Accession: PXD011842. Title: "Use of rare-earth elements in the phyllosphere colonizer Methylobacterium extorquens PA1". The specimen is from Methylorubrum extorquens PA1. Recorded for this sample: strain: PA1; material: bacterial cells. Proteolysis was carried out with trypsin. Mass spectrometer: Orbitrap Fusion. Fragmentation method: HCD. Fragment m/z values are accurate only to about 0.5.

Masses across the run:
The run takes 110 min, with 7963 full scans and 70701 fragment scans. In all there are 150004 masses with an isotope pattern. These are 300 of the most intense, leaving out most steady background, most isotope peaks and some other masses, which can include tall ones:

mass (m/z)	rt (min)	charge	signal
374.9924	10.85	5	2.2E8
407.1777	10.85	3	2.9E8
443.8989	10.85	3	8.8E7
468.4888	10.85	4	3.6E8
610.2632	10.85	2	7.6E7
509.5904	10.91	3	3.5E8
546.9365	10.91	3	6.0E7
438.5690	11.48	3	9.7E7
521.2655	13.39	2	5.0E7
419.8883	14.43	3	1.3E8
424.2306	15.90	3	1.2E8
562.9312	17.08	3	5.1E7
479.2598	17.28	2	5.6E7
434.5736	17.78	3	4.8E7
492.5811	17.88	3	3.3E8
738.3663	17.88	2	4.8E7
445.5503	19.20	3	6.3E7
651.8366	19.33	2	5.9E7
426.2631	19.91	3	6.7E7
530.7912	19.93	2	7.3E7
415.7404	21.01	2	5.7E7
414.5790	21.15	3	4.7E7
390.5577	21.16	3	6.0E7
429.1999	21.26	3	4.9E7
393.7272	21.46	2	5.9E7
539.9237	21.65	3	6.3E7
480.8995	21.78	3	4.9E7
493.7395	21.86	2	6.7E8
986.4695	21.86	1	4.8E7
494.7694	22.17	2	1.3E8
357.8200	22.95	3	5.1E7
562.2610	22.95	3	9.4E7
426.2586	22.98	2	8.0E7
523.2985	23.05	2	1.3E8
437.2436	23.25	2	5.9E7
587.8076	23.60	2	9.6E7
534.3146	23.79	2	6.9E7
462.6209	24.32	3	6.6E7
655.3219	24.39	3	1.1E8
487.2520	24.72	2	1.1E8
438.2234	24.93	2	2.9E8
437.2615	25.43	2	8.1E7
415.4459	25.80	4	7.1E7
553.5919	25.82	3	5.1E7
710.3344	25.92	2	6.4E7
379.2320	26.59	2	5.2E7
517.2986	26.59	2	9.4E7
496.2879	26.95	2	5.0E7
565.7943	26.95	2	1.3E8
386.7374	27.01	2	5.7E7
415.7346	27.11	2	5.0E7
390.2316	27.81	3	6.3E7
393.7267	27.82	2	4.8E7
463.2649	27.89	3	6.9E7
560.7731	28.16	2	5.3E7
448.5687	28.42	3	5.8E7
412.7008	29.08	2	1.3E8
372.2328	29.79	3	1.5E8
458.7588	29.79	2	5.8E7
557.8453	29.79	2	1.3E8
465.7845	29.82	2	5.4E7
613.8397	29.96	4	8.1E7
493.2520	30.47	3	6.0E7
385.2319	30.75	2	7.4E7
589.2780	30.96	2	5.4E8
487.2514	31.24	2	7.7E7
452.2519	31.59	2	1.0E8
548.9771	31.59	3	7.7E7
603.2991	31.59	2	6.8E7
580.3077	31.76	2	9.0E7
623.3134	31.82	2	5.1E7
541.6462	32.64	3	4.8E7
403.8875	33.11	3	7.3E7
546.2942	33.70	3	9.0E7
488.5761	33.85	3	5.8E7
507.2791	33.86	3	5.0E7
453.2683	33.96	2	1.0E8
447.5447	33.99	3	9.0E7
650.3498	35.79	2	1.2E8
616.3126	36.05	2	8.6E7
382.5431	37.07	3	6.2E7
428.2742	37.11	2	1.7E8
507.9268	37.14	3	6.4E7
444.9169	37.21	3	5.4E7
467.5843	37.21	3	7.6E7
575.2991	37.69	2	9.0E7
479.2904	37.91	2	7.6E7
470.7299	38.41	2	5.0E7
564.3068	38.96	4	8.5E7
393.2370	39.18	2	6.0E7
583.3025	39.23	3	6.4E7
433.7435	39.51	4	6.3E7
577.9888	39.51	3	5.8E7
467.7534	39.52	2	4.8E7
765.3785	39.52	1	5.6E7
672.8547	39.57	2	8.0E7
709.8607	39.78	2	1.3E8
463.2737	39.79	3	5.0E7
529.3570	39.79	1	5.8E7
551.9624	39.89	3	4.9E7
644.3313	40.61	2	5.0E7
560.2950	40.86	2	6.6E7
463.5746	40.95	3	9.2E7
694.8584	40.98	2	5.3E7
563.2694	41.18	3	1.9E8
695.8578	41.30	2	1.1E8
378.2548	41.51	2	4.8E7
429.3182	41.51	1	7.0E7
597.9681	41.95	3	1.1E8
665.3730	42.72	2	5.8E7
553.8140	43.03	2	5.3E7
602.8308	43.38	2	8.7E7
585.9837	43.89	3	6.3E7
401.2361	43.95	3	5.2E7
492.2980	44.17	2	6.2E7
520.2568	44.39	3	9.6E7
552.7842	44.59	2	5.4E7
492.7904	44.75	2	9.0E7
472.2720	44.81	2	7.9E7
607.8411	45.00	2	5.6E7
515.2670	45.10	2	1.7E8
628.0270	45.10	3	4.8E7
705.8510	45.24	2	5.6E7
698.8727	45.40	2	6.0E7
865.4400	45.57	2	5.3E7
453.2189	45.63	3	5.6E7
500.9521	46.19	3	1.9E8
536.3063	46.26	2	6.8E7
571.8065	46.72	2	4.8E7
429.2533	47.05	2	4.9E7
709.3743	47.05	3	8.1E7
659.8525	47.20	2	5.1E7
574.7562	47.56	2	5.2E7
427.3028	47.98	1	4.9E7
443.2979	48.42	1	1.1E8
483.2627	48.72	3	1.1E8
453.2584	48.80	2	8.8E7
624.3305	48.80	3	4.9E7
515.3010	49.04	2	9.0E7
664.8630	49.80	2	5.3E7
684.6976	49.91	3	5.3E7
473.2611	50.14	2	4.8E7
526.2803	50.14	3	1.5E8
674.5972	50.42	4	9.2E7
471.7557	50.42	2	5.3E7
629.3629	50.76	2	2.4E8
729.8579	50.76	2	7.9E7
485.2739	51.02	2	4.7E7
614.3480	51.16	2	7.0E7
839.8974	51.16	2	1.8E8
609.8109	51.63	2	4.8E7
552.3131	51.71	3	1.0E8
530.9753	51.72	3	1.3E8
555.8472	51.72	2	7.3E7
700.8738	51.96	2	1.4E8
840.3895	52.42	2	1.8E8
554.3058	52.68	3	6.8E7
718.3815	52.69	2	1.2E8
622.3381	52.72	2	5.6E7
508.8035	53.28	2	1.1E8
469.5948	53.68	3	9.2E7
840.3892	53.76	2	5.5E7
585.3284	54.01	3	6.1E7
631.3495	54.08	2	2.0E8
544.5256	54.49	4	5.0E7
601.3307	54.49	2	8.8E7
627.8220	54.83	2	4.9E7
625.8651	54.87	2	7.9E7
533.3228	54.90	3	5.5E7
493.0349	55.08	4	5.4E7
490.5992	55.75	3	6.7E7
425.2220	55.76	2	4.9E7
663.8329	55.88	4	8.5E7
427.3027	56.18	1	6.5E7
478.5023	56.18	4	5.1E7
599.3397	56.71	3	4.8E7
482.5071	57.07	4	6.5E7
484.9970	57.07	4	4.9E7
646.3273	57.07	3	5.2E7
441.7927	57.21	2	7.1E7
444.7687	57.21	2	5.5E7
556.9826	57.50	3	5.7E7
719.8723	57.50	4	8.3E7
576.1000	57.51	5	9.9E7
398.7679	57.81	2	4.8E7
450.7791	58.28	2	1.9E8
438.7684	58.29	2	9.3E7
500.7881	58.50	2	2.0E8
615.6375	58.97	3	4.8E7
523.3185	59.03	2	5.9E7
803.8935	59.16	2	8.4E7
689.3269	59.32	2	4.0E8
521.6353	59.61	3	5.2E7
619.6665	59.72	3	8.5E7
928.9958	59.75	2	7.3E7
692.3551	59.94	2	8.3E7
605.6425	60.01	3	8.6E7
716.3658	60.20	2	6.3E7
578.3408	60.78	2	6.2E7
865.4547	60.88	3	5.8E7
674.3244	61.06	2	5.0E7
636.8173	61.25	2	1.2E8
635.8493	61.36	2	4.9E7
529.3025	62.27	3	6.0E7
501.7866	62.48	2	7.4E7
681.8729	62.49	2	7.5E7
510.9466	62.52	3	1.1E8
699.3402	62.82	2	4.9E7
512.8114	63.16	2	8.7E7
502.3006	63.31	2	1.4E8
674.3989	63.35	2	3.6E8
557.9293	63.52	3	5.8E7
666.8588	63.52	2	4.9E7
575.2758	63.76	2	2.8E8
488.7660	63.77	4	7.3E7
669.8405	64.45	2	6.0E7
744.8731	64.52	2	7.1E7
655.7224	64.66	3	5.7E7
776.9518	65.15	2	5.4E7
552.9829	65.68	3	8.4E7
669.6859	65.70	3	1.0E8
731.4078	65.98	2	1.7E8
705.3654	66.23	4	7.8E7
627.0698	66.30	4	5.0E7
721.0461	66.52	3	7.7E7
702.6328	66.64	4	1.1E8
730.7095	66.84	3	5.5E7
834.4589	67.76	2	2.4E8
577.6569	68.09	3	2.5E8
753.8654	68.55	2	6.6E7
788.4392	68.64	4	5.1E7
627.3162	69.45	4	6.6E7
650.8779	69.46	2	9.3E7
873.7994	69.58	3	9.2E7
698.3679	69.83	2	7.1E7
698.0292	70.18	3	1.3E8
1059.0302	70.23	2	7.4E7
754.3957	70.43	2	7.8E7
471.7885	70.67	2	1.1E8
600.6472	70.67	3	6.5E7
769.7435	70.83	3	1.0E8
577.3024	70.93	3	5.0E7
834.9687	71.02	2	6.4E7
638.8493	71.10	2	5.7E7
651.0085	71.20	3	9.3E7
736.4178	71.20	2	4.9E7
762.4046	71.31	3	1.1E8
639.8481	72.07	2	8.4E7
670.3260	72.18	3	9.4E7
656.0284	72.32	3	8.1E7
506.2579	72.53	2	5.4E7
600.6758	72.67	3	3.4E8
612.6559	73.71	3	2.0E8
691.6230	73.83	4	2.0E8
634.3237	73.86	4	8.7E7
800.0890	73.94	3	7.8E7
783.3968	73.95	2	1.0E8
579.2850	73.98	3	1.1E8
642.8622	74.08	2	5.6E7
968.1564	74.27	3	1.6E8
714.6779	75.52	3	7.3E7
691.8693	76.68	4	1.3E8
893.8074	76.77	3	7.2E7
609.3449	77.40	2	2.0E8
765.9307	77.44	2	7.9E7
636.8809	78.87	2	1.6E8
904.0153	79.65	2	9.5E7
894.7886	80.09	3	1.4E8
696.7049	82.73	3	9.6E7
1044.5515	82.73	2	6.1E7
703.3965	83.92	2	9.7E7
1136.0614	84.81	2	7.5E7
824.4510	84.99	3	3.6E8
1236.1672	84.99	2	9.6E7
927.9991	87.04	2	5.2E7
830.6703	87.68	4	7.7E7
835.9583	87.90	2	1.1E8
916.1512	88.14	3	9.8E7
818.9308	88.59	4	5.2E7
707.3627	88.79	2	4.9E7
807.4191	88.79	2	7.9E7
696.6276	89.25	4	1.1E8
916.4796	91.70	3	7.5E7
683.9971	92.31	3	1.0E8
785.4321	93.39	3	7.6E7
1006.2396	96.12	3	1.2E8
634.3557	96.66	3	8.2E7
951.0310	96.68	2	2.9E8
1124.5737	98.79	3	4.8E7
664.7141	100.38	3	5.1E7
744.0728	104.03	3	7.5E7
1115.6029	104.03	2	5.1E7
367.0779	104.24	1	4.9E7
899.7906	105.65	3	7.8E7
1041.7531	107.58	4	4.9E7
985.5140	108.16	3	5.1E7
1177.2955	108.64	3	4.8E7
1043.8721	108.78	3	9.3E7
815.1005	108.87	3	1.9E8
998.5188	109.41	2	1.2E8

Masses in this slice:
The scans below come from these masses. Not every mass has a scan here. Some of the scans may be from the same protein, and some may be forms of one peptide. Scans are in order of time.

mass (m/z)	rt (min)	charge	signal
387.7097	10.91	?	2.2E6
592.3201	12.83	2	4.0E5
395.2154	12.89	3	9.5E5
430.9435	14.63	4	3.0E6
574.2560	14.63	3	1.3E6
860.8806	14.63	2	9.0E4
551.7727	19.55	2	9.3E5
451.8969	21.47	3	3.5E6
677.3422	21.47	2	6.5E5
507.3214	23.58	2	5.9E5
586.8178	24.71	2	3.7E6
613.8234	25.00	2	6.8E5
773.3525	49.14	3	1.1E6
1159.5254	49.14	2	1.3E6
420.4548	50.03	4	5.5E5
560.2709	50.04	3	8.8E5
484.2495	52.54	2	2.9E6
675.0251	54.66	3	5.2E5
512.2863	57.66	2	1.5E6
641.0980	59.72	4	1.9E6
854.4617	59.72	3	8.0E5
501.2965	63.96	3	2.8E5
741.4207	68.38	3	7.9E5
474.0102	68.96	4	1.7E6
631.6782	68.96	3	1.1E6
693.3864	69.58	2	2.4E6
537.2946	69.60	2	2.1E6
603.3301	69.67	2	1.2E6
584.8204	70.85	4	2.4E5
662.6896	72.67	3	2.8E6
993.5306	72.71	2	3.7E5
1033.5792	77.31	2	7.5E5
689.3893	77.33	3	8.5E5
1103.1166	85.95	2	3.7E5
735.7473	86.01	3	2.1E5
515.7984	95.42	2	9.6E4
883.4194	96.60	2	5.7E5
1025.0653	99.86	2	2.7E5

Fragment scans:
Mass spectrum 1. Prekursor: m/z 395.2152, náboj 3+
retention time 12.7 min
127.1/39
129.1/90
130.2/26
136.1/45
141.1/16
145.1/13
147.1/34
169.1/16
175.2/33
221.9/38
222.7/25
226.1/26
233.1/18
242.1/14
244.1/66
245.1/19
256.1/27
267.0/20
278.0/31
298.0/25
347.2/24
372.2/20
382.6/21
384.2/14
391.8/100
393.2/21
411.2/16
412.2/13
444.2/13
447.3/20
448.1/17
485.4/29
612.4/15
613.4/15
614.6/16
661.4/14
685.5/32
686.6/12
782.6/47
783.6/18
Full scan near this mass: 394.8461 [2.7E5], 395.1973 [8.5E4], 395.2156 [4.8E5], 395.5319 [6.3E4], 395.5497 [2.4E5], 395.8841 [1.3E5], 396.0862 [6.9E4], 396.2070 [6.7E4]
Possible sequences:
1. GAGSEPAEIKPK	secure, 99%
Fragment ions: 391.8 y7²⁺; 129.1 b2; 244.1 y2; 782.6 y7; 147.1 y1; 685.5 y6; 485.4 y4; 226.1 y2-H2O; 372.2 y3; 783.6 y7 M+1; 614.6 y5; 384.2 b5-H2O; 686.6 y6 M+1

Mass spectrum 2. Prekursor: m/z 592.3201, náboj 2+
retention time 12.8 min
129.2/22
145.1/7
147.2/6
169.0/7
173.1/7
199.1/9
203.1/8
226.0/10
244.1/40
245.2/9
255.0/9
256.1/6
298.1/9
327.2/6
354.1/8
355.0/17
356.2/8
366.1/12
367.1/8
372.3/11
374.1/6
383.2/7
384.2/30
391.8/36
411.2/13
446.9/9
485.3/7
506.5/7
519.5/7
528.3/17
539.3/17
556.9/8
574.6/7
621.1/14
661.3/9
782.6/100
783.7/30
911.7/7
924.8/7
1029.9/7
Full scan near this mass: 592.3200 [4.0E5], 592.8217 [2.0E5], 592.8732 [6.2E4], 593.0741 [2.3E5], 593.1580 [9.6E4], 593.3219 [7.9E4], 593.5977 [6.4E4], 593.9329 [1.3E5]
The same neutral mass as scan 1, at another charge and at about the same time. Recurring here: scan 1's b2, y1, y2, y3, y4, y7 and y7²⁺.
Possible sequences:
1. GAGSEPAEIKPK	secure, 99%
Fragment ions: 782.6 y7; 244.1 y2; 391.8 y7²⁺; 783.7 y7 M+1; 384.2 b5-H2O; 129.2 b2; 528.3 y10²⁺; 372.3 y3; 226.0 y2-H2O; 255.0 b4-H2O; 354.1 y3-H2O; 485.3 y4; 911.7 y8; 147.2 y1; 374.1 a5

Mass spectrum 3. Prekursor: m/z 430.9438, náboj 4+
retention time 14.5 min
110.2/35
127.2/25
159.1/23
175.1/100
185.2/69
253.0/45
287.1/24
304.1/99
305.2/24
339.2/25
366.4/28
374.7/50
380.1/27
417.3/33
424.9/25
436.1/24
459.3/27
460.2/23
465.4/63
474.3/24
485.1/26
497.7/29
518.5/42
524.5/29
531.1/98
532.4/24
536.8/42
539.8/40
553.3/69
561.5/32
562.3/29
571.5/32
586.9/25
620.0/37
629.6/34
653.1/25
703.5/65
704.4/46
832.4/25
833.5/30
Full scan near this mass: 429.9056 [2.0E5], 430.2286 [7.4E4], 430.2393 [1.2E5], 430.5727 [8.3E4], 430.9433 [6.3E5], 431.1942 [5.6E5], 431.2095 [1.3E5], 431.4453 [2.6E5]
Possible sequences:
1. IVDHDGDHEGDGGIER	secure, 99%
Fragment ions: 175.1 y1; 304.1 y2; 531.1 y5; 185.2 a2; 703.5 y7; 465.4 y13³⁺ or b4; 536.8 y15³⁺; 110.2 H immonium; 417.3 y3; 571.5 y11²⁺; 485.1 y9²⁺; 832.4 y8; 653.1 b13²⁺; 586.9 b11-H2O²⁺; 474.3 y4; 287.1 y2-NH3

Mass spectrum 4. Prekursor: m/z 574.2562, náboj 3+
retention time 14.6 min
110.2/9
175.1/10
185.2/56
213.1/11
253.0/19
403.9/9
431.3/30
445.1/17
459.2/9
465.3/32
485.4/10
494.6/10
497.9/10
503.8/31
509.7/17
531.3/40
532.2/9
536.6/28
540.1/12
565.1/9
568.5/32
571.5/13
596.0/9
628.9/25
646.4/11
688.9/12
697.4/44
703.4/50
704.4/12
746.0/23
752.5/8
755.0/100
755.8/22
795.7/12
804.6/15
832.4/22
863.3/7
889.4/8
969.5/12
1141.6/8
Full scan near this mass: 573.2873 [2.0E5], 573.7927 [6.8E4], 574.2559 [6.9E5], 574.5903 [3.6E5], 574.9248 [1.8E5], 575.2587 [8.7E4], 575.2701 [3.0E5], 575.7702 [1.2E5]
Same neutral mass as scan 3, in a different charge state and at about the same time. Recurring here: that scan's y1, y5, y7, y8, y9²⁺, y11²⁺ and y15³⁺.
Possible sequences:
1. IVDHDGDHEGDGGIER	secure, 99%
Fragment ions: 755.0 y14²⁺; 185.2 a2; 703.4 y7; 697.4 y13²⁺; 531.3 y5; 568.5 precursor-H2O³⁺; 465.3 b4; 503.8 y14³⁺; 536.6 y15³⁺; 628.9 y12²⁺; 746.0 y14-H2O²⁺; 832.4 y8; 509.7 b9²⁺; 445.1 b8²⁺; 804.6 y15²⁺; 571.5 y11²⁺; 969.5 y9; 704.4 y7 M+1; 213.1 b2; 646.4 y6; 175.1 y1; 485.4 y9²⁺; 110.2 H immonium; 532.2 y5 M+1; 596.0 b11²⁺; 1141.6 y11; 889.4 b8

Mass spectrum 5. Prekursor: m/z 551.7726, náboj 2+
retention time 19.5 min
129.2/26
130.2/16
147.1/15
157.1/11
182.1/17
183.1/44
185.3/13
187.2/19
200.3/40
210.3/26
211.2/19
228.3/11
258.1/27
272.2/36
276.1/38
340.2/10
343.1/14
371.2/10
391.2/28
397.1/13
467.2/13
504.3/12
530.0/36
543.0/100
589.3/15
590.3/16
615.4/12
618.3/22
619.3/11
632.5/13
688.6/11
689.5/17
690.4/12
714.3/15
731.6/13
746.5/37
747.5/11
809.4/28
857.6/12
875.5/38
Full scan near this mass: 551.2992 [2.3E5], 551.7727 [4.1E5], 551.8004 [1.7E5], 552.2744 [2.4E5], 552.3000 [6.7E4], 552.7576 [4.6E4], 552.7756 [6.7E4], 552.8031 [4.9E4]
Possible sequences:
1. QVEGANLDEK	secure, 99%
Fragment ions: 543.0 precursor-H2O²⁺; 200.3 a2; 276.1 y2; 875.5 y8; 746.5 y7; 391.2 y3; 809.4 b8-H2O; 258.1 y2-H2O; 129.2 y1-H2O; 210.3 b2-H2O; 618.3 y5; 689.5 y6; 147.1 y1; 467.2 b5-H2O; 397.1 b4-NH3; 504.3 y4; 619.3 y5 M+1; 228.3 b2; 747.5 y7 M+1; 340.2 b3-NH3

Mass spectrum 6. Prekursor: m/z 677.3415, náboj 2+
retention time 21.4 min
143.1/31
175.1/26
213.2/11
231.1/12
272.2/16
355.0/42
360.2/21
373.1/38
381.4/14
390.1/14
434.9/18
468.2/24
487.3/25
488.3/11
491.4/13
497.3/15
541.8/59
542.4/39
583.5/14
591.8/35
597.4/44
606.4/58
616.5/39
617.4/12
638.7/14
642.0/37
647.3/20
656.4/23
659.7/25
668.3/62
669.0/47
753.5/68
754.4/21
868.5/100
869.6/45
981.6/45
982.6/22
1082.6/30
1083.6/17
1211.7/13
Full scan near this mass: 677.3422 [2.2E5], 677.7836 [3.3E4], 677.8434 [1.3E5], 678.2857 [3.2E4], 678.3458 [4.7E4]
Possible sequences:
1. AAETIDHEQALR	secure, 99%
Fragment ions: 868.5 y7; 753.5 y6; 668.3 precursor-H2O²⁺; 541.8 y9²⁺; 606.4 y10²⁺; 981.6 y8; 869.6 y7 M+1; 616.5 y5; 373.1 b4; 642.0 y11²⁺; 143.1 b2; 1082.6 y9; 175.1 y1; 487.3 y4; 468.2 b5-H2O; 982.6 y8 M+1; 754.4 y6 M+1; 434.9 y7²⁺; 1083.6 y9 M+1; 272.2 b3; 583.5 b6-H2O; 491.4 y8²⁺; 1211.7 y10; 617.4 y5 M+1; 488.3 y4 M+1

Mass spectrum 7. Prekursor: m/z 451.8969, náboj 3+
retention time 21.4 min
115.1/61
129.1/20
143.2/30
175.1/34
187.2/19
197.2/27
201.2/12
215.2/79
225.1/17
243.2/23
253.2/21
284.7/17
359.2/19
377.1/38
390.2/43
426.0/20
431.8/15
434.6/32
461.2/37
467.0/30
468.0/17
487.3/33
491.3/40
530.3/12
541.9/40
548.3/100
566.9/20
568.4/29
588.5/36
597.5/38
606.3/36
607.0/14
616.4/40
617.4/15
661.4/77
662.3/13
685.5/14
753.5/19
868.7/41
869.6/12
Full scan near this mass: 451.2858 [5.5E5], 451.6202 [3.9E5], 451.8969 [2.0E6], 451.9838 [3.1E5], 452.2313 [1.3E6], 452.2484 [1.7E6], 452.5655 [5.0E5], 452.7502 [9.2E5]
Same neutral mass as scan 6, in a different charge state and at about the same time. Shared peaks include scan 6's y1, y4, y5, y6, y7, y8²⁺, y9²⁺ and y10²⁺.
Possible sequences:
1. AAETIDHEQALR	secure, 99%
Fragment ions: 115.1 a2; 868.7 y7; 491.3 y8²⁺; 541.9 y9²⁺; 616.4 y5; 377.1 y6²⁺; 606.3 y10²⁺; 175.1 y1; 487.3 y4; 434.6 b8²⁺ or y7²⁺; 143.2 b2; 187.2 b4²⁺; 753.5 y6; 359.2 y3; 617.4 y5 M+1; 869.6 y7 M+1

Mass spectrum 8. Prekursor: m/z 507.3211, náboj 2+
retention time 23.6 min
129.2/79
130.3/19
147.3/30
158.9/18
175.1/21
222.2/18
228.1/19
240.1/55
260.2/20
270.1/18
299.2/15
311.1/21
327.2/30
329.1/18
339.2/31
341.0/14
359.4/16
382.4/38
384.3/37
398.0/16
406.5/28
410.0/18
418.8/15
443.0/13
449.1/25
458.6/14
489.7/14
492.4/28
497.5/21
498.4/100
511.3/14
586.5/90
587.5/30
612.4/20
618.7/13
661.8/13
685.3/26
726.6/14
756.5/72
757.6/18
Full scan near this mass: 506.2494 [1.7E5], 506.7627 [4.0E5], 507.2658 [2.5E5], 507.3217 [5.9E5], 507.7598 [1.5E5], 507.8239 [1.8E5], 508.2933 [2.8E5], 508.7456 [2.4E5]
Possible sequences:
1. EKAVGAVVLK	secure, 99%
Fragment ions: 498.4 precursor-H2O²⁺; 586.5 y6; 129.2 y1-H2O; 756.5 y8; 240.1 b2-H2O; 147.3 y1; 587.5 y6 M+1; 685.3 y7; 311.1 b3-H2O; 260.2 y2; 757.6 y8 M+1; 329.1 b3; 359.4 y3; 458.6 y4; 443.0 y9²⁺

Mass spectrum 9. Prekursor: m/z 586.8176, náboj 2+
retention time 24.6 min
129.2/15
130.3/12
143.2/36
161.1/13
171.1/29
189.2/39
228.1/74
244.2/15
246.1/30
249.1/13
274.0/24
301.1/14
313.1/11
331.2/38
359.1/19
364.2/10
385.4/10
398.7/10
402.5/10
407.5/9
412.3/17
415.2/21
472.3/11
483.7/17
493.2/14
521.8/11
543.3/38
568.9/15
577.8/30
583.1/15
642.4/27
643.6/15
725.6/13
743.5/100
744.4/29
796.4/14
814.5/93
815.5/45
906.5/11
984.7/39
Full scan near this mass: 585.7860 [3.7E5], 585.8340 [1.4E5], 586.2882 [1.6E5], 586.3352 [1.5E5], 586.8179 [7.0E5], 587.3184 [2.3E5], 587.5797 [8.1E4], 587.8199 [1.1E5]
Possible sequences:
1. STGLATVQNGPK	secure, 99%
Fragment ions: 743.5 y7; 814.5 y8; 228.1 b3-H2O; 815.5 y8 M+1; 984.7 y10; 189.2 b2; 331.2 a4; 543.3 y5; 246.1 b3; 577.8 precursor-H2O²⁺; 171.1 b2-H2O; 744.4 y7 M+1; 642.4 y6; 415.2 y4; 359.1 b4; 412.3 b5-H2O; 244.2 y2; 129.2 y1-H2O; 643.6 y6 M+1; 796.4 y8-H2O; 301.1 y3; 161.1 a2

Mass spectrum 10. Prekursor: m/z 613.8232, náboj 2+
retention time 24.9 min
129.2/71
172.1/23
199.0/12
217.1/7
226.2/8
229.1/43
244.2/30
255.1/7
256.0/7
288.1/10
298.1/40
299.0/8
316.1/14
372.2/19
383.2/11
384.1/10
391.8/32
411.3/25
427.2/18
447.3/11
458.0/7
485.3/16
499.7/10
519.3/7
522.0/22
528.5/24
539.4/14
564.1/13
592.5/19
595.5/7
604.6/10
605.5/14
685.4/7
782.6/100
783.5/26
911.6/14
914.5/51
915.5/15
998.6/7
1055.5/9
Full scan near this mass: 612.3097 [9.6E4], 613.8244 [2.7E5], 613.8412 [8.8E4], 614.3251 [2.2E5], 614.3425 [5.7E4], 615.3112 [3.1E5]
Relative to scan 2, the neutral mass is about 43.01 Da heavier. Shared peaks include scan 2's y2, y3, y4, y7, y7²⁺, y8 and y10²⁺. Moved by the same mass: scan 2's b2 to 172.1.
Possible sequences:
1. [Carbamyl]-GAGSEPAEIKPK	probable, 90%
Fragment ions: 782.6 y7; 129.2 y1-H2O; 229.1 b3; 298.1 b4-H2O; 391.8 y7²⁺; 244.2 y2; 783.5 y7 M+1; 528.5 y10²⁺; 172.1 b2; 372.2 y3; 427.2 b5-H2O; 485.3 y4; 911.6 y8; 316.1 b4; 564.1 y11²⁺; 447.3 y8-H2O²⁺; 604.6 precursor-H2O²⁺; 288.1 a4; 1055.5 y10; 226.2 y2-H2O; 998.6 y9; 519.3 y10-H2O²⁺; 685.4 y6

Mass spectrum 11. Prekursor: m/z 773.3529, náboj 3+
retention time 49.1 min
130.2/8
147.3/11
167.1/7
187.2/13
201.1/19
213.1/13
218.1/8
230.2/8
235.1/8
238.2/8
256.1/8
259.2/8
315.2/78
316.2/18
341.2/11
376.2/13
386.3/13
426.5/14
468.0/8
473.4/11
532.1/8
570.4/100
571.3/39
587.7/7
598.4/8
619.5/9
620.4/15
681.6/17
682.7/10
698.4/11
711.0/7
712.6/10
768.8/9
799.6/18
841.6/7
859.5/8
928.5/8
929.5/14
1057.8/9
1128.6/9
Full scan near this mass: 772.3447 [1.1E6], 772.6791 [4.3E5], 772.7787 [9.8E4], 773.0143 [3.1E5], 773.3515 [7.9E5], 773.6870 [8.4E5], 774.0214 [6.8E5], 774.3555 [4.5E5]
Possible sequences:
1. FDLNEGAEGEQAEETQPSAPAK	secure, 99%
Fragment ions: 570.4 y6; 315.2 y3; 571.3 y6 M+1; 201.1 y2-NH3; 799.6 y8; 386.3 y4; 376.2 b3; 473.4 y5; 147.3 y1; 698.4 y7; 1128.6 y11; 1057.8 y10; 235.1 a2; 130.2 y1-NH3; 218.1 y2; 859.5 b8-NH3; 532.1 b10²⁺; 928.5 y9; 841.6 y17-H2O²⁺

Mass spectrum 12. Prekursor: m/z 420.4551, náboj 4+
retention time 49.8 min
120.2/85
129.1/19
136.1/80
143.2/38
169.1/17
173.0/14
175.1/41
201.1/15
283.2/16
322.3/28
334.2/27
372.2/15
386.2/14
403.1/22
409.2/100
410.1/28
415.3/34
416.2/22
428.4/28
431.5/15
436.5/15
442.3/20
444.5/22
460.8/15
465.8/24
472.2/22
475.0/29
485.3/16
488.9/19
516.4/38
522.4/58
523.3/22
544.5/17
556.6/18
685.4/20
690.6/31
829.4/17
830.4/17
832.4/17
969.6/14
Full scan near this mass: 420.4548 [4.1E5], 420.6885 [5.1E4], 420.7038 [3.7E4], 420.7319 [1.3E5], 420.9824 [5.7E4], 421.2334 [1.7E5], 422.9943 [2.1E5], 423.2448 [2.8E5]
Possible sequences:
1. EGLSGEHHFYISFR	secure, 99%
Fragment ions: 409.2 y3; 120.2 F immonium; 136.1 Y immonium; 522.4 y4; 175.1 y1; 690.6 y11²⁺; 322.3 y2; 410.1 y3 M+1; 523.3 y4 M+1; 685.4 y5; 488.9 b9-H2O²⁺; 829.4 b8-H2O; 832.4 y6; 169.1 b2-H2O; 485.3 y7²⁺; 460.8 y11³⁺; 969.6 y7

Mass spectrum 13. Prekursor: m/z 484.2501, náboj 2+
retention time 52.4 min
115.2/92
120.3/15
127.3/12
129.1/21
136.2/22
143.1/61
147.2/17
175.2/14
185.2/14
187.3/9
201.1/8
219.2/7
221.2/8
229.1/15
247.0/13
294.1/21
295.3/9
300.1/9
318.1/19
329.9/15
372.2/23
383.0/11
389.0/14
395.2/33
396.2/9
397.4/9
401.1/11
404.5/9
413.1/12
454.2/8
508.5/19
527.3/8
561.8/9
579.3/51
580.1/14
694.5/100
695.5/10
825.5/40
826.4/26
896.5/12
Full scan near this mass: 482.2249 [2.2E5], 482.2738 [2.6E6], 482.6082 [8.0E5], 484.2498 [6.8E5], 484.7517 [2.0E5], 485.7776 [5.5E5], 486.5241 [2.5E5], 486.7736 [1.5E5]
Possible sequences:
1. AAMDALTFK	secure, 99%
Fragment ions: 694.5 y6; 115.2 a2; 143.1 b2; 579.3 y5; 825.5 y7; 395.2 y3; 826.4 y7 M+1; 294.1 y2; 129.1 y1-H2O; 508.5 y4; 147.2 y1; 120.3 F immonium; 389.0 b4; 413.1 y7²⁺; 896.5 y8; 695.5 y6 M+1; 396.2 y3 M+1

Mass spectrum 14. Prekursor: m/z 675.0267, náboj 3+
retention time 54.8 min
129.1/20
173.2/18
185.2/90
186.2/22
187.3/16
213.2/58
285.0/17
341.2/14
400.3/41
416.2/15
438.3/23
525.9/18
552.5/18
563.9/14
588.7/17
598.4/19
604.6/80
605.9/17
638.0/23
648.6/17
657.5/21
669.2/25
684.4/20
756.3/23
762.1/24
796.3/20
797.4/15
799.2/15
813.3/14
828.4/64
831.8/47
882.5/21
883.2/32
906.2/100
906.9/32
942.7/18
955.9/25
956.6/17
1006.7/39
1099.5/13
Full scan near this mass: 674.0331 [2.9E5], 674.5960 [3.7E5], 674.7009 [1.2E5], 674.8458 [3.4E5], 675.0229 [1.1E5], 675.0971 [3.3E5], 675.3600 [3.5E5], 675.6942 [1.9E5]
Possible sequences:
1. LVGVGEKVDALEEFHPQR	probable, 90%
Fragment ions: 906.2 y16²⁺; 185.2 a2; 604.6 y16³⁺; 213.2 b2; 400.3 y3; 955.9 y17²⁺; 669.2 precursor-H2O³⁺; 796.3 y6-NH3; 684.4 y5; 552.5 y14³⁺; 942.7 y7; 813.3 y6; 341.2 a4; 563.9 y9²⁺

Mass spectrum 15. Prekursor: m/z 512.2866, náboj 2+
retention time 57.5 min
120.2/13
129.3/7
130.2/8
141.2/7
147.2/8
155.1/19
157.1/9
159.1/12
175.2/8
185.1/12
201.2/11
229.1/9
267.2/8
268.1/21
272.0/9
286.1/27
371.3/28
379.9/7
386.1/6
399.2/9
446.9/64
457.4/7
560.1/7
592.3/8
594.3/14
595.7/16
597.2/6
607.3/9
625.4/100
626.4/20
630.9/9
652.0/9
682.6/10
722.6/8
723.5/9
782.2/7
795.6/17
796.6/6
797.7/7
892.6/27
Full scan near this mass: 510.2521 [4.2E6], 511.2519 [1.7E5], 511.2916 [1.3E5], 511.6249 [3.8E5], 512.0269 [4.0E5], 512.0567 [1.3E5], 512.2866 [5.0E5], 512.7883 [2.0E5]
Possible sequences:
1. MPGLPGLGGPK	secure, 99%
Fragment ions: 625.4 y7; 446.9 y10²⁺; 371.3 a4; 892.6 y10; 286.1 b3; 268.1 b3-H2O; 626.4 y7 M+1; 795.6 y9; 201.2 a2; 399.2 b4; 229.1 b2; 723.5 b8; 130.2 y1-NH3; 147.2 y1; 129.3 y1-H2O; 796.6 y9 M+1

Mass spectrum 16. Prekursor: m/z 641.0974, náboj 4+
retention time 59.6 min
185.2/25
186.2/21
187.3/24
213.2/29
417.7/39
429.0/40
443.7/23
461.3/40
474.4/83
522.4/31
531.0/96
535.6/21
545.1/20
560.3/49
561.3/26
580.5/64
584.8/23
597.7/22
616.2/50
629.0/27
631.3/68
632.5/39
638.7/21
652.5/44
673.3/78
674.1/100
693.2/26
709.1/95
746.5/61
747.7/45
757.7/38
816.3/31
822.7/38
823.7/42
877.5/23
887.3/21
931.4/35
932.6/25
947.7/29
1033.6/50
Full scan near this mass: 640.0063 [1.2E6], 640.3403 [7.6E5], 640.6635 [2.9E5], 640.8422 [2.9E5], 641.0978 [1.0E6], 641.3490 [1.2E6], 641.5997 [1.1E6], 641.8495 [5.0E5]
Possible sequences:
1. AATKPHEVLLVADALTGQDAVNTAR	secure, 99%
Fragment ions: 531.0 b10²⁺; 709.1 b14²⁺; 474.4 b9²⁺; 673.3 b13²⁺; 631.3 y6; 580.5 b11²⁺; 746.5 y7; 616.2 b12²⁺; 560.3 y5; 461.3 y4; 417.7 b8²⁺; 931.4 y9; 816.3 b16²⁺; 947.7 b9; 932.6 y9 M+1

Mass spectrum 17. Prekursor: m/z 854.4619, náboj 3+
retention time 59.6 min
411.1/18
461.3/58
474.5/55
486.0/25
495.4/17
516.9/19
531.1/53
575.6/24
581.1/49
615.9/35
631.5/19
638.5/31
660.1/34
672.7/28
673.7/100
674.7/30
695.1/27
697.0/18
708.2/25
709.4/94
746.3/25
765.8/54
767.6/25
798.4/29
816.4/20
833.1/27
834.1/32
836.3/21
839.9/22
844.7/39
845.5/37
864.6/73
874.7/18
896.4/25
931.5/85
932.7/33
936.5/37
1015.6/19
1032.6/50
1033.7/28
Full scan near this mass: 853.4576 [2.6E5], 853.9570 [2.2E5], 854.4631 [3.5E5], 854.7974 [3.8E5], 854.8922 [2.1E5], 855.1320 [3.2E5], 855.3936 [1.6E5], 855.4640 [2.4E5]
Same neutral mass as scan 16, in a different charge state and at about the same time. The peaks in common include scan 16's b10²⁺, b12²⁺, b13²⁺, b14²⁺, y4, y6, y7 and y9.
Possible sequences:
1. AATKPHEVLLVADALTGQDAVNTAR	secure, 99%
Fragment ions: 673.7 b13²⁺; 709.4 b14²⁺; 931.5 y9; 864.6 y17²⁺; 461.3 y4; 474.5 b9²⁺; 765.8 b15²⁺; 531.1 b10²⁺; 1032.6 y10; 844.7 b17²⁺; 615.9 b12²⁺; 1033.7 y10 M+1; 746.3 y7; 816.4 b8-H2O or b16²⁺; 516.9 y10²⁺; 631.5 y6; 411.1 b12³⁺

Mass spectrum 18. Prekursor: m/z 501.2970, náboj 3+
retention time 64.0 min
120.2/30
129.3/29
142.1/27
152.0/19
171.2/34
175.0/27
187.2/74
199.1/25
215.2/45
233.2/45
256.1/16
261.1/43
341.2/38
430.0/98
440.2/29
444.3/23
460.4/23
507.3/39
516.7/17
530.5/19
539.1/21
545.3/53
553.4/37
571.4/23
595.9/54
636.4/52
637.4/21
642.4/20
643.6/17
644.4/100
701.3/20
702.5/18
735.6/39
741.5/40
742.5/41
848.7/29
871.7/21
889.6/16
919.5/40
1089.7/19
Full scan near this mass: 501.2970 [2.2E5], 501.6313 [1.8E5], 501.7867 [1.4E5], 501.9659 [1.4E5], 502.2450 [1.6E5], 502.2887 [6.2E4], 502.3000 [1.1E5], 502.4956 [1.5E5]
Possible sequences:
1. LTPTGLALVEGFKR	secure, 99%
Fragment ions: 644.4 y12²⁺; 430.0 y12³⁺; 187.2 a2; 595.9 y11²⁺; 545.3 y10²⁺; 636.4 y5; 215.2 b2; 919.5 y8; 735.6 y6; 507.3 y4; 120.2 F immonium; 848.7 y7; 175.0 y1; 460.4 y8²⁺; 637.4 y5 M+1; 1089.7 y10; 516.7 y9²⁺

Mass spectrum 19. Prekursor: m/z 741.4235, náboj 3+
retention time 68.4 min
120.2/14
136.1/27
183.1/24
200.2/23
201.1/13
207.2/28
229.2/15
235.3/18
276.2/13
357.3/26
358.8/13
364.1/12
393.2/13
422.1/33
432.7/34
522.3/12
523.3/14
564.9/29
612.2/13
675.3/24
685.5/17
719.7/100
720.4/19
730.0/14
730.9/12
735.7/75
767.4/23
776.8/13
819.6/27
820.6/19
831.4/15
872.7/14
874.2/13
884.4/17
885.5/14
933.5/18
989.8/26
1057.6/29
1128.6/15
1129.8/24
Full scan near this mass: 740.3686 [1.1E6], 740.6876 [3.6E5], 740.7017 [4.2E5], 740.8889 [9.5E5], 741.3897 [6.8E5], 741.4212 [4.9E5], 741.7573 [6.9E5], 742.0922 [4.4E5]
Possible sequences:
1. QVEVESLPIVAGQSAVQIAKR	probable, 90%
Fragment ions: 719.7 y14²⁺ or b14²⁺; 735.7 precursor-H2O³⁺; 564.9 y11²⁺; 1057.6 y10; 819.6 y16²⁺; 357.3 b3 or y3-NH3; 200.2 a2; 933.5 y18²⁺; 884.4 y17²⁺; 1128.6 y11; 872.7 y8; 612.2 b12²⁺; 393.2 y7²⁺ or b7²⁺

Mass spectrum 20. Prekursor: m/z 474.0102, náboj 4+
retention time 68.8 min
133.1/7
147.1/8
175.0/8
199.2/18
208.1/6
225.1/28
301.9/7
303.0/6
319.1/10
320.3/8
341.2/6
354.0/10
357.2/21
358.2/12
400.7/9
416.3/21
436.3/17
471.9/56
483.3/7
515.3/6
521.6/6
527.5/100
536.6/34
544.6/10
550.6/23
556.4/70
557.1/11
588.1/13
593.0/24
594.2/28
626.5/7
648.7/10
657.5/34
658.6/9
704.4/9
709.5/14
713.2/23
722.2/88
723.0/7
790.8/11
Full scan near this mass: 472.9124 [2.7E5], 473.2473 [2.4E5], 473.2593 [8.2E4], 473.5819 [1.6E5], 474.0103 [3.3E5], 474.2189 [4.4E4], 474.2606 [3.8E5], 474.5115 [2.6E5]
Possible sequences:
1. LLSHEELEAALRDIGAR	secure, 99%
Fragment ions: 527.5 y14³⁺ or y10-H2O²⁺; 722.2 y13²⁺; 556.4 y15³⁺; 471.9 y9²⁺; 536.6 y10²⁺; 657.5 y12²⁺; 594.2 y16³⁺; 593.0 y11²⁺; 416.3 y4; 199.2 a2; 436.3 y8²⁺; 709.5 b6; 790.8 y14²⁺; 400.7 y7²⁺; 175.0 y1

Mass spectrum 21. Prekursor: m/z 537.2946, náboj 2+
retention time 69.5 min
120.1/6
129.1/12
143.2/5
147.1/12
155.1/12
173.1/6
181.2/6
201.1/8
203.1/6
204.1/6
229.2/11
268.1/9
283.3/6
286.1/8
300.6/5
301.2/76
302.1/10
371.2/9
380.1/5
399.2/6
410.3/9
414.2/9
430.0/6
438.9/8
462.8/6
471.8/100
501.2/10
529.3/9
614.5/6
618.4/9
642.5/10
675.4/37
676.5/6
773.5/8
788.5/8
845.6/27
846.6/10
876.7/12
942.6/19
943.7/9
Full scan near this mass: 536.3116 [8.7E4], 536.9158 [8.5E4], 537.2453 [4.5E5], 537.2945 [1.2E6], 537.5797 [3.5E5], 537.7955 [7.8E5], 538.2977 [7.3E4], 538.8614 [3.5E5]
Possible sequences:
1. MPGLGGFLPGK	secure, 99%
Fragment ions: 471.8 y10²⁺; 301.2 y3; 675.4 y7; 845.6 y9; 942.6 y10; 147.1 y1; 129.1 y1-H2O; 229.2 b2; 846.6 y9 M+1; 642.5 b7-H2O; 414.2 y4; 618.4 y6; 268.1 b3-H2O; 371.2 a4; 943.7 y10 M+1; 201.1 a2; 286.1 b3; 773.5 b8; 788.5 y8; 120.1 F immonium; 204.1 y2; 399.2 b4; 283.3 y3-H2O; 676.5 y7 M+1

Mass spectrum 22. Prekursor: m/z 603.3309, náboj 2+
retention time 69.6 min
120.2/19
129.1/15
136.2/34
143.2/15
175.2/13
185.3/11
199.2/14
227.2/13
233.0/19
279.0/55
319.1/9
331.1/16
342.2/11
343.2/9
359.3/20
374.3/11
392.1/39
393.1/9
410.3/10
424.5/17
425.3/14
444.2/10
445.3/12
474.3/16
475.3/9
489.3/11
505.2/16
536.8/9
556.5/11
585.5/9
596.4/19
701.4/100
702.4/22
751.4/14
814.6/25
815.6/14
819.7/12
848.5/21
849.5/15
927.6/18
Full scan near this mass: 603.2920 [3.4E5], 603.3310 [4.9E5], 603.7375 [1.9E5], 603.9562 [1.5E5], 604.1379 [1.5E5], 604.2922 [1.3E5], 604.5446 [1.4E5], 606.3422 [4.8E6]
Possible sequences:
1. YDLLVQDALR	secure, 99%
Fragment ions: 701.4 y6; 279.0 b2; 392.1 b3; 814.6 y7; 702.4 y6 M+1; 359.3 y3; 927.6 y8; 474.3 y4; 505.2 b4; 815.6 y7 M+1; 175.2 y1; 374.3 b3-H2O; 342.2 y3-NH3 or y6-H2O²⁺; 393.1 b3 M+1

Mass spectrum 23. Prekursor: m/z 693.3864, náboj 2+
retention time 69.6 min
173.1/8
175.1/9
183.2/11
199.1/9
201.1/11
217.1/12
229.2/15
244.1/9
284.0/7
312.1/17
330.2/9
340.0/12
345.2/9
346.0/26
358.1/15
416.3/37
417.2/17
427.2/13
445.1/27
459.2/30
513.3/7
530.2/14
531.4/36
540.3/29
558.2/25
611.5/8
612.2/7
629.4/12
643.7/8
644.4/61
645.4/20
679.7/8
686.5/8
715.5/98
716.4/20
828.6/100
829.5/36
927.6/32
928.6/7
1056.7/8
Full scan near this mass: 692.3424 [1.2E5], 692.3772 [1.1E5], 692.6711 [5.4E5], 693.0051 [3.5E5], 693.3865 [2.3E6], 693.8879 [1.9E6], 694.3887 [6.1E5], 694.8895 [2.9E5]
Possible sequences:
1. ISEEVLALDAVAR	secure, 99%
Fragment ions: 828.6 y8; 715.5 y7; 644.4 y6; 416.3 y4; 829.5 y8 M+1; 531.4 y5; 927.6 y9; 459.2 b4; 540.3 b5-H2O; 558.2 b5; 716.4 y7 M+1; 645.4 y6 M+1; 312.1 b3-H2O; 229.2 y2-NH3; 530.2 a5; 201.1 b2; 183.2 b2-H2O; 175.1 y1; 330.2 b3; 345.2 y3; 1056.7 y10; 173.1 a2; 513.3 y5-H2O; 928.6 y9 M+1

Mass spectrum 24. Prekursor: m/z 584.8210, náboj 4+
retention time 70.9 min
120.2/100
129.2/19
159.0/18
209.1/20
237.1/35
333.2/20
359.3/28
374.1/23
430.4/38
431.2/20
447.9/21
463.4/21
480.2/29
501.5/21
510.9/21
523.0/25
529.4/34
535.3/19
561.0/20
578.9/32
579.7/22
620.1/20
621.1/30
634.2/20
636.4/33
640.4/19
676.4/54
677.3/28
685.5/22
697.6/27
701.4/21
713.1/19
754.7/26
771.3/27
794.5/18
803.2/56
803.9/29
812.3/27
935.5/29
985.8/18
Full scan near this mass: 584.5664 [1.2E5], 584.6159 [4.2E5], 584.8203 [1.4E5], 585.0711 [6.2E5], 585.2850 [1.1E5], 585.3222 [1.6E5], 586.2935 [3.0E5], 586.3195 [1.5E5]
Possible sequences:
1. HVLLAPERTFDLDDNAVAVLK	probable, 90%
Fragment ions: 120.2 F immonium; 803.2 b14-H2O²⁺; 430.4 y4; 237.1 b2; 529.4 y5; 636.4 b17³⁺; 359.3 y3; 812.3 b14²⁺; 754.7 b13²⁺; 463.4 b4; 209.1 a2; 640.4 b11²⁺; 129.2 y1-H2O

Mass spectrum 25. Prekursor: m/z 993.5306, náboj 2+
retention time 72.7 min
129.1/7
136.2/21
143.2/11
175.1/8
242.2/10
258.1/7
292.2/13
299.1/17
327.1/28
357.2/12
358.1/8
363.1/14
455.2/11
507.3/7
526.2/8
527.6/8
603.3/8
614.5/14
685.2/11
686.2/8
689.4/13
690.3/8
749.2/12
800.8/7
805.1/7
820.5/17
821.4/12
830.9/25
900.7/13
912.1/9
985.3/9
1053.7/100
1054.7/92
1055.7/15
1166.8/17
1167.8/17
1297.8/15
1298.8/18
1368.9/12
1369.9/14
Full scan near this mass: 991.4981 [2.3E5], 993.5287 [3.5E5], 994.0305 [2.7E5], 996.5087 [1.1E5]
Possible sequences:
1. YYYQAMIPVKDAALLAR	secure, 99%
Fragment ions: 1053.7 y10; 327.1 b2; 830.9 y15²⁺; 820.5 b6; 1166.8 y11; 299.1 a2; 1297.8 y12; 614.5 y6; 689.4 b5; 1368.9 y13; 685.2 y13²⁺; 912.1 y16²⁺; 527.6 y10²⁺; 690.3 b5 M+1; 526.2 y5-NH3; 175.1 y1

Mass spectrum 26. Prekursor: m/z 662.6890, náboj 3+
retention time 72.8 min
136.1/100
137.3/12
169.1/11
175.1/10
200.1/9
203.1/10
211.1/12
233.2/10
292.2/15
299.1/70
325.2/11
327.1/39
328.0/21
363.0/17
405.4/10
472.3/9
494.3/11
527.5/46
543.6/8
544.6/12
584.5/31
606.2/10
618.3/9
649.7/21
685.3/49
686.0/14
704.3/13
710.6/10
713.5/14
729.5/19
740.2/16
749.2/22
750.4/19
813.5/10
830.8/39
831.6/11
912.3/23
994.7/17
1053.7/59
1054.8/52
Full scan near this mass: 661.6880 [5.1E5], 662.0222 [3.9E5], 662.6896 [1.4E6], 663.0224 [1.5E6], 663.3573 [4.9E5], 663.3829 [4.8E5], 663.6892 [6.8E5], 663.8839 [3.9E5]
The same neutral mass as scan 25, at another charge and at about the same time. The peaks in common include scan 25's b2, y1, y10, y10²⁺, y13²⁺, y15²⁺ and y16²⁺.
Possible sequences:
1. YYYQAMIPVKDAALLAR	secure, 99%
Fragment ions: 136.1 Y immonium; 299.1 a2; 1053.7 y10; 685.3 y13²⁺; 527.5 y10²⁺; 830.8 y15²⁺; 327.1 b2; 912.3 y16²⁺; 749.2 y14²⁺ or b13-H2O²⁺; 649.7 y12²⁺; 729.5 y7; 740.2 y14-H2O²⁺; 713.5 b12-H2O²⁺; 175.1 y1; 472.3 y4; 618.3 b4

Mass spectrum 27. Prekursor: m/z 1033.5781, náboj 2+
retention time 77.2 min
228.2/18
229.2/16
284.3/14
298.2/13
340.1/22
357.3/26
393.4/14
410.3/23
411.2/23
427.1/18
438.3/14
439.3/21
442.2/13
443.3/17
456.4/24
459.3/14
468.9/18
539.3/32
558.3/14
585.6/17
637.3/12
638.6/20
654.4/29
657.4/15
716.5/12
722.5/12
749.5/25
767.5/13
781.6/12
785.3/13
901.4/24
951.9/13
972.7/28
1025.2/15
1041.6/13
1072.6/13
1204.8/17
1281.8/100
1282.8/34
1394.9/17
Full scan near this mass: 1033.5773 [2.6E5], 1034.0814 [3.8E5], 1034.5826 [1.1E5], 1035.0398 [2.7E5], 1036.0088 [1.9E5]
Possible sequences:
1. QVEVESLPIVAGQSAVQIAK	secure, 99%
Fragment ions: 1281.8 y13; 1282.8 y13 M+1; 654.4 b6-H2O; 972.7 y10; 357.3 b3; 456.4 b4; 340.1 b3-NH3; 439.3 b4-NH3; 228.2 b2; 1204.8 b12-H2O; 1394.9 y14; 459.3 y4; 438.3 b4-H2O; 558.3 y5; 767.5 b7-H2O; 785.3 b7; 716.5 y7

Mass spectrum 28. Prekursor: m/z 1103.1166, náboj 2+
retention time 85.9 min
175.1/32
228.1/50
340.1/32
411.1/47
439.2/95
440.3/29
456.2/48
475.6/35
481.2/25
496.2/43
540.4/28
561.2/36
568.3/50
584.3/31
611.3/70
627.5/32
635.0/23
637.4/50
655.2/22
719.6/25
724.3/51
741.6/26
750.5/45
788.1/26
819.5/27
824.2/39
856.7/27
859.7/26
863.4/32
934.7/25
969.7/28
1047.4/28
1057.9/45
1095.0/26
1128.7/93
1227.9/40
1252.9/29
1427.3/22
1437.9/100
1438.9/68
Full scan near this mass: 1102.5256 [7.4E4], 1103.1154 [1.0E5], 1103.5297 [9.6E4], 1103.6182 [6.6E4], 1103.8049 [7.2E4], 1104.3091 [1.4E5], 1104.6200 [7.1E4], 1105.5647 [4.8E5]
Possible sequences:
1. [Gln->pyro-Glu]-QVEVESLPIVAGQSAVQIAKR	secure, 99%
Fragment ions: 1437.9 y14; 439.2 b4; 1128.7 y11; 1438.9 y14 M+1; 568.3 b5; 750.5 b7-H2O; 1227.9 y12; 340.1 b3; 175.1 y1; 440.3 b4 M+1; 540.4 a5; 819.5 y16²⁺; 1095.0 precursor-NH3²⁺; 719.6 y14²⁺; 655.2 b6

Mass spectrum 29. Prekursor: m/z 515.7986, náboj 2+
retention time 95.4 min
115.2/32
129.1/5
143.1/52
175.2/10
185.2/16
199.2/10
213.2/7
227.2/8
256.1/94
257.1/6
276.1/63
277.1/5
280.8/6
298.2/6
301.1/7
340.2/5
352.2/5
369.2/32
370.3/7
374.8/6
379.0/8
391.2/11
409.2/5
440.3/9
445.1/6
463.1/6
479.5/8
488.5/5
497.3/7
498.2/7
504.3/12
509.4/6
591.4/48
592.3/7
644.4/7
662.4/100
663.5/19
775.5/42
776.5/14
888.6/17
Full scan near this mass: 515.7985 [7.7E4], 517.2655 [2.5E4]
Possible sequences:
1. [Carbamyl]-VLLASLDTR	probable, 90%
Fragment ions: 662.4 y6; 256.1 b2; 276.1 y2; 143.1 b1; 591.4 y5; 775.5 y7; 115.2 a1; 369.2 b3; 663.5 y6 M+1; 888.6 y8; 776.5 y7 M+1; 504.3 y4; 391.2 y3; 175.2 y1; 440.3 b4; 370.3 b3 M+1; 644.4 y6-H2O; 592.3 y5 M+1; 509.4 b5-H2O

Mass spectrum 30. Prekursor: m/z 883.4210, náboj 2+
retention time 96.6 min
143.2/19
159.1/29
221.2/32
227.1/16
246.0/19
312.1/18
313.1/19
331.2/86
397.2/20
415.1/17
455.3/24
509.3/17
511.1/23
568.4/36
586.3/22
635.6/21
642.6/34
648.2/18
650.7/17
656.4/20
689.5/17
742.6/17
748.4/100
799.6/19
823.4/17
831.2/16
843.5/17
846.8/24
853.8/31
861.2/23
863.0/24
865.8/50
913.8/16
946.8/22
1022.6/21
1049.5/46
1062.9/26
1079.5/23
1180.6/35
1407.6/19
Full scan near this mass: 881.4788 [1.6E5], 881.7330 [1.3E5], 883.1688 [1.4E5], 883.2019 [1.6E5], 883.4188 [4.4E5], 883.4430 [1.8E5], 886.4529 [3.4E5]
Possible sequences:
1. MGGIGGLMGMLPGMGQMK	probable, 90%
Fragment ions: 748.4 y7; 331.2 a4; 1049.5 y10; 568.4 b7-H2O; 1180.6 y11; 455.3 b6-H2O; 861.2 y8; 586.3 b7; 1407.6 y14; 246.0 b3; 689.5 a8; 843.5 y8-H2O

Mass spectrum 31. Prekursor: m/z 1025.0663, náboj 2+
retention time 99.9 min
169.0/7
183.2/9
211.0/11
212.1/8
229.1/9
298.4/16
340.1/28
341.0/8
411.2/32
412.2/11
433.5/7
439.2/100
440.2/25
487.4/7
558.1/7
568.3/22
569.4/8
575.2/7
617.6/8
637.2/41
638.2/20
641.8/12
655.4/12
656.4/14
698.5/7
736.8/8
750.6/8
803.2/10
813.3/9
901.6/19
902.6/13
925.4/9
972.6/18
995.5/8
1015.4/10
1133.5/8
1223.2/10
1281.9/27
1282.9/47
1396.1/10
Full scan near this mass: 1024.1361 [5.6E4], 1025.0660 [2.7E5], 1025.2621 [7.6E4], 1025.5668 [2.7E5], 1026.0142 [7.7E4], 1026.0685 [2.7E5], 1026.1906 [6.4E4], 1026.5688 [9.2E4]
Against scan 27, this peptide measures about 17.02 Da lighter. The peaks in common include that scan's y5, y10 and y13. Shifted by that mass: that scan's b2 to 211.0, b3 to 340.1, b4 to 439.2.
Possible sequences:
1. [Gln->pyro-Glu]-QVEVESLPIVAGQSAVQIAK	probable, 90%
Fragment ions: 439.2 b4; 637.2 b6-H2O; 411.2 a4; 340.1 b3; 1281.9 y13; 440.2 b4 M+1; 568.3 b5; 901.6 y9; 972.6 y10; 902.6 y9 M+1; 655.4 b6; 641.8 y13²⁺; 211.0 b2; 183.2 a2; 569.4 b5 M+1; 698.5 y7-H2O; 558.1 y5

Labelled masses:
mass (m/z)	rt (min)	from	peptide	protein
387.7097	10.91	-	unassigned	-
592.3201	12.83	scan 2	GAGSEPAEIKPK	Stringent starvation protein B (A0AAX3W985)
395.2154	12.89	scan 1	GAGSEPAEIKPK	Stringent starvation protein B (A0AAX3W985)
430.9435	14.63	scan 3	IVDHDGDHEGDGGIER	pqqCD
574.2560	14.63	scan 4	IVDHDGDHEGDGGIER	pqqCD
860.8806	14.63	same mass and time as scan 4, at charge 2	IVDHDGDHEGDGGIER	pqqCD
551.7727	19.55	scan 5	QVEGANLDEK	ffh
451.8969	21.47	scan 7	AAETIDHEQALR	ffh
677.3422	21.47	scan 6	AAETIDHEQALR	ffh
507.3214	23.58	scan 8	EKAVGAVVLK	ffh
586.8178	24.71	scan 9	STGLATVQNGPK	Stringent starvation protein B (A0AAX3W985)
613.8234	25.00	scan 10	[Carbamyl]-GAGSEPAEIKPK	Stringent starvation protein B (A0AAX3W985)
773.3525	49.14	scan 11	FDLNEGAEGEQAEETQPSAPAK	Stringent starvation protein B (A0AAX3W985)
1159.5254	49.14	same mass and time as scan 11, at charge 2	FDLNEGAEGEQAEETQPSAPAK	Stringent starvation protein B (A0AAX3W985)
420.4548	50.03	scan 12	EGLSGEHHFYISFR	Stringent starvation protein B (A0AAX3W985)
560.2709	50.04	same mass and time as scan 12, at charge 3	EGLSGEHHFYISFR	Stringent starvation protein B (A0AAX3W985)
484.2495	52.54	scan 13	AAMDALTFK	pqqCD
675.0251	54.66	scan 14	LVGVGEKVDALEEFHPQR	ffh
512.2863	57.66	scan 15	MPGLPGLGGPK	ffh
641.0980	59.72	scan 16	AATKPHEVLLVADALTGQDAVNTAR	ffh
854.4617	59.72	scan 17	AATKPHEVLLVADALTGQDAVNTAR	ffh
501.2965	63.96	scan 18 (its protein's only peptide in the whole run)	LTPTGLALVEGFKR	mobB (rests on one peptide)
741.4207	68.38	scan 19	QVEVESLPIVAGQSAVQIAKR	ffh
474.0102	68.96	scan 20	LLSHEELEAALRDIGAR	pqqCD
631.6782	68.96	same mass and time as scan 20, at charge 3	LLSHEELEAALRDIGAR	pqqCD
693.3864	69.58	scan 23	ISEEVLALDAVAR	maiA
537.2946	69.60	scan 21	MPGLGGFLPGK	ffh
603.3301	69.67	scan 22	YDLLVQDALR	Stringent starvation protein B (A0AAX3W985)
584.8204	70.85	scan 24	HVLLAPERTFDLDDNAVAVLK	pqqCD
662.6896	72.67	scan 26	YYYQAMIPVKDAALLAR	pqqCD
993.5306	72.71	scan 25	YYYQAMIPVKDAALLAR	pqqCD
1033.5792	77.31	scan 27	QVEVESLPIVAGQSAVQIAK	ffh
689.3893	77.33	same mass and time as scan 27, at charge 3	QVEVESLPIVAGQSAVQIAK	ffh
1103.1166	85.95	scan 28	[Gln->pyro-Glu]-QVEVESLPIVAGQSAVQIAKR	ffh
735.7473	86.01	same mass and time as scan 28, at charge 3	[Gln->pyro-Glu]-QVEVESLPIVAGQSAVQIAKR	ffh
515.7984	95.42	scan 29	[Carbamyl]-VLLASLDTR	ffh
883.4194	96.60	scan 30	MGGIGGLMGMLPGMGQMK	ffh
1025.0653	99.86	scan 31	[Gln->pyro-Glu]-QVEVESLPIVAGQSAVQIAK	ffh

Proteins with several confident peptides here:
- Scans 1, 2, 9, 10, 11, 12 and 22: 5 peptides of Stringent starvation protein B (KEC54_15005, A0AAX3W985, Methylorubrum extorquens). These scans cover residues 8-17, 30-43, 115-136 and 141-164 of its 217 residues.
- Scans 3, 4, 13, 20, 24, 25 and 26: 5 peptides of Pyrroloquinoline-quinone synthase (pqqCD, A0A2N9ATT5, Methylorubrum extorquens). These scans cover residues 16-32, 62-78, 92-107, 217-225 and 307-327 of its 372 residues.
- Scans 5, 6, 7, 8, 14, 15, 16, 17, 19, 21, 27, 28, 29, 30 and 31: 11 peptides of Signal recognition particle protein (ffh, B7KZ54, Methylorubrum extorquens). These scans cover residues 57-66, 132-140, 154-174, 210-234, 272-289, 307-318, 343-360, 362-371 and 497-518 of its 520 residues.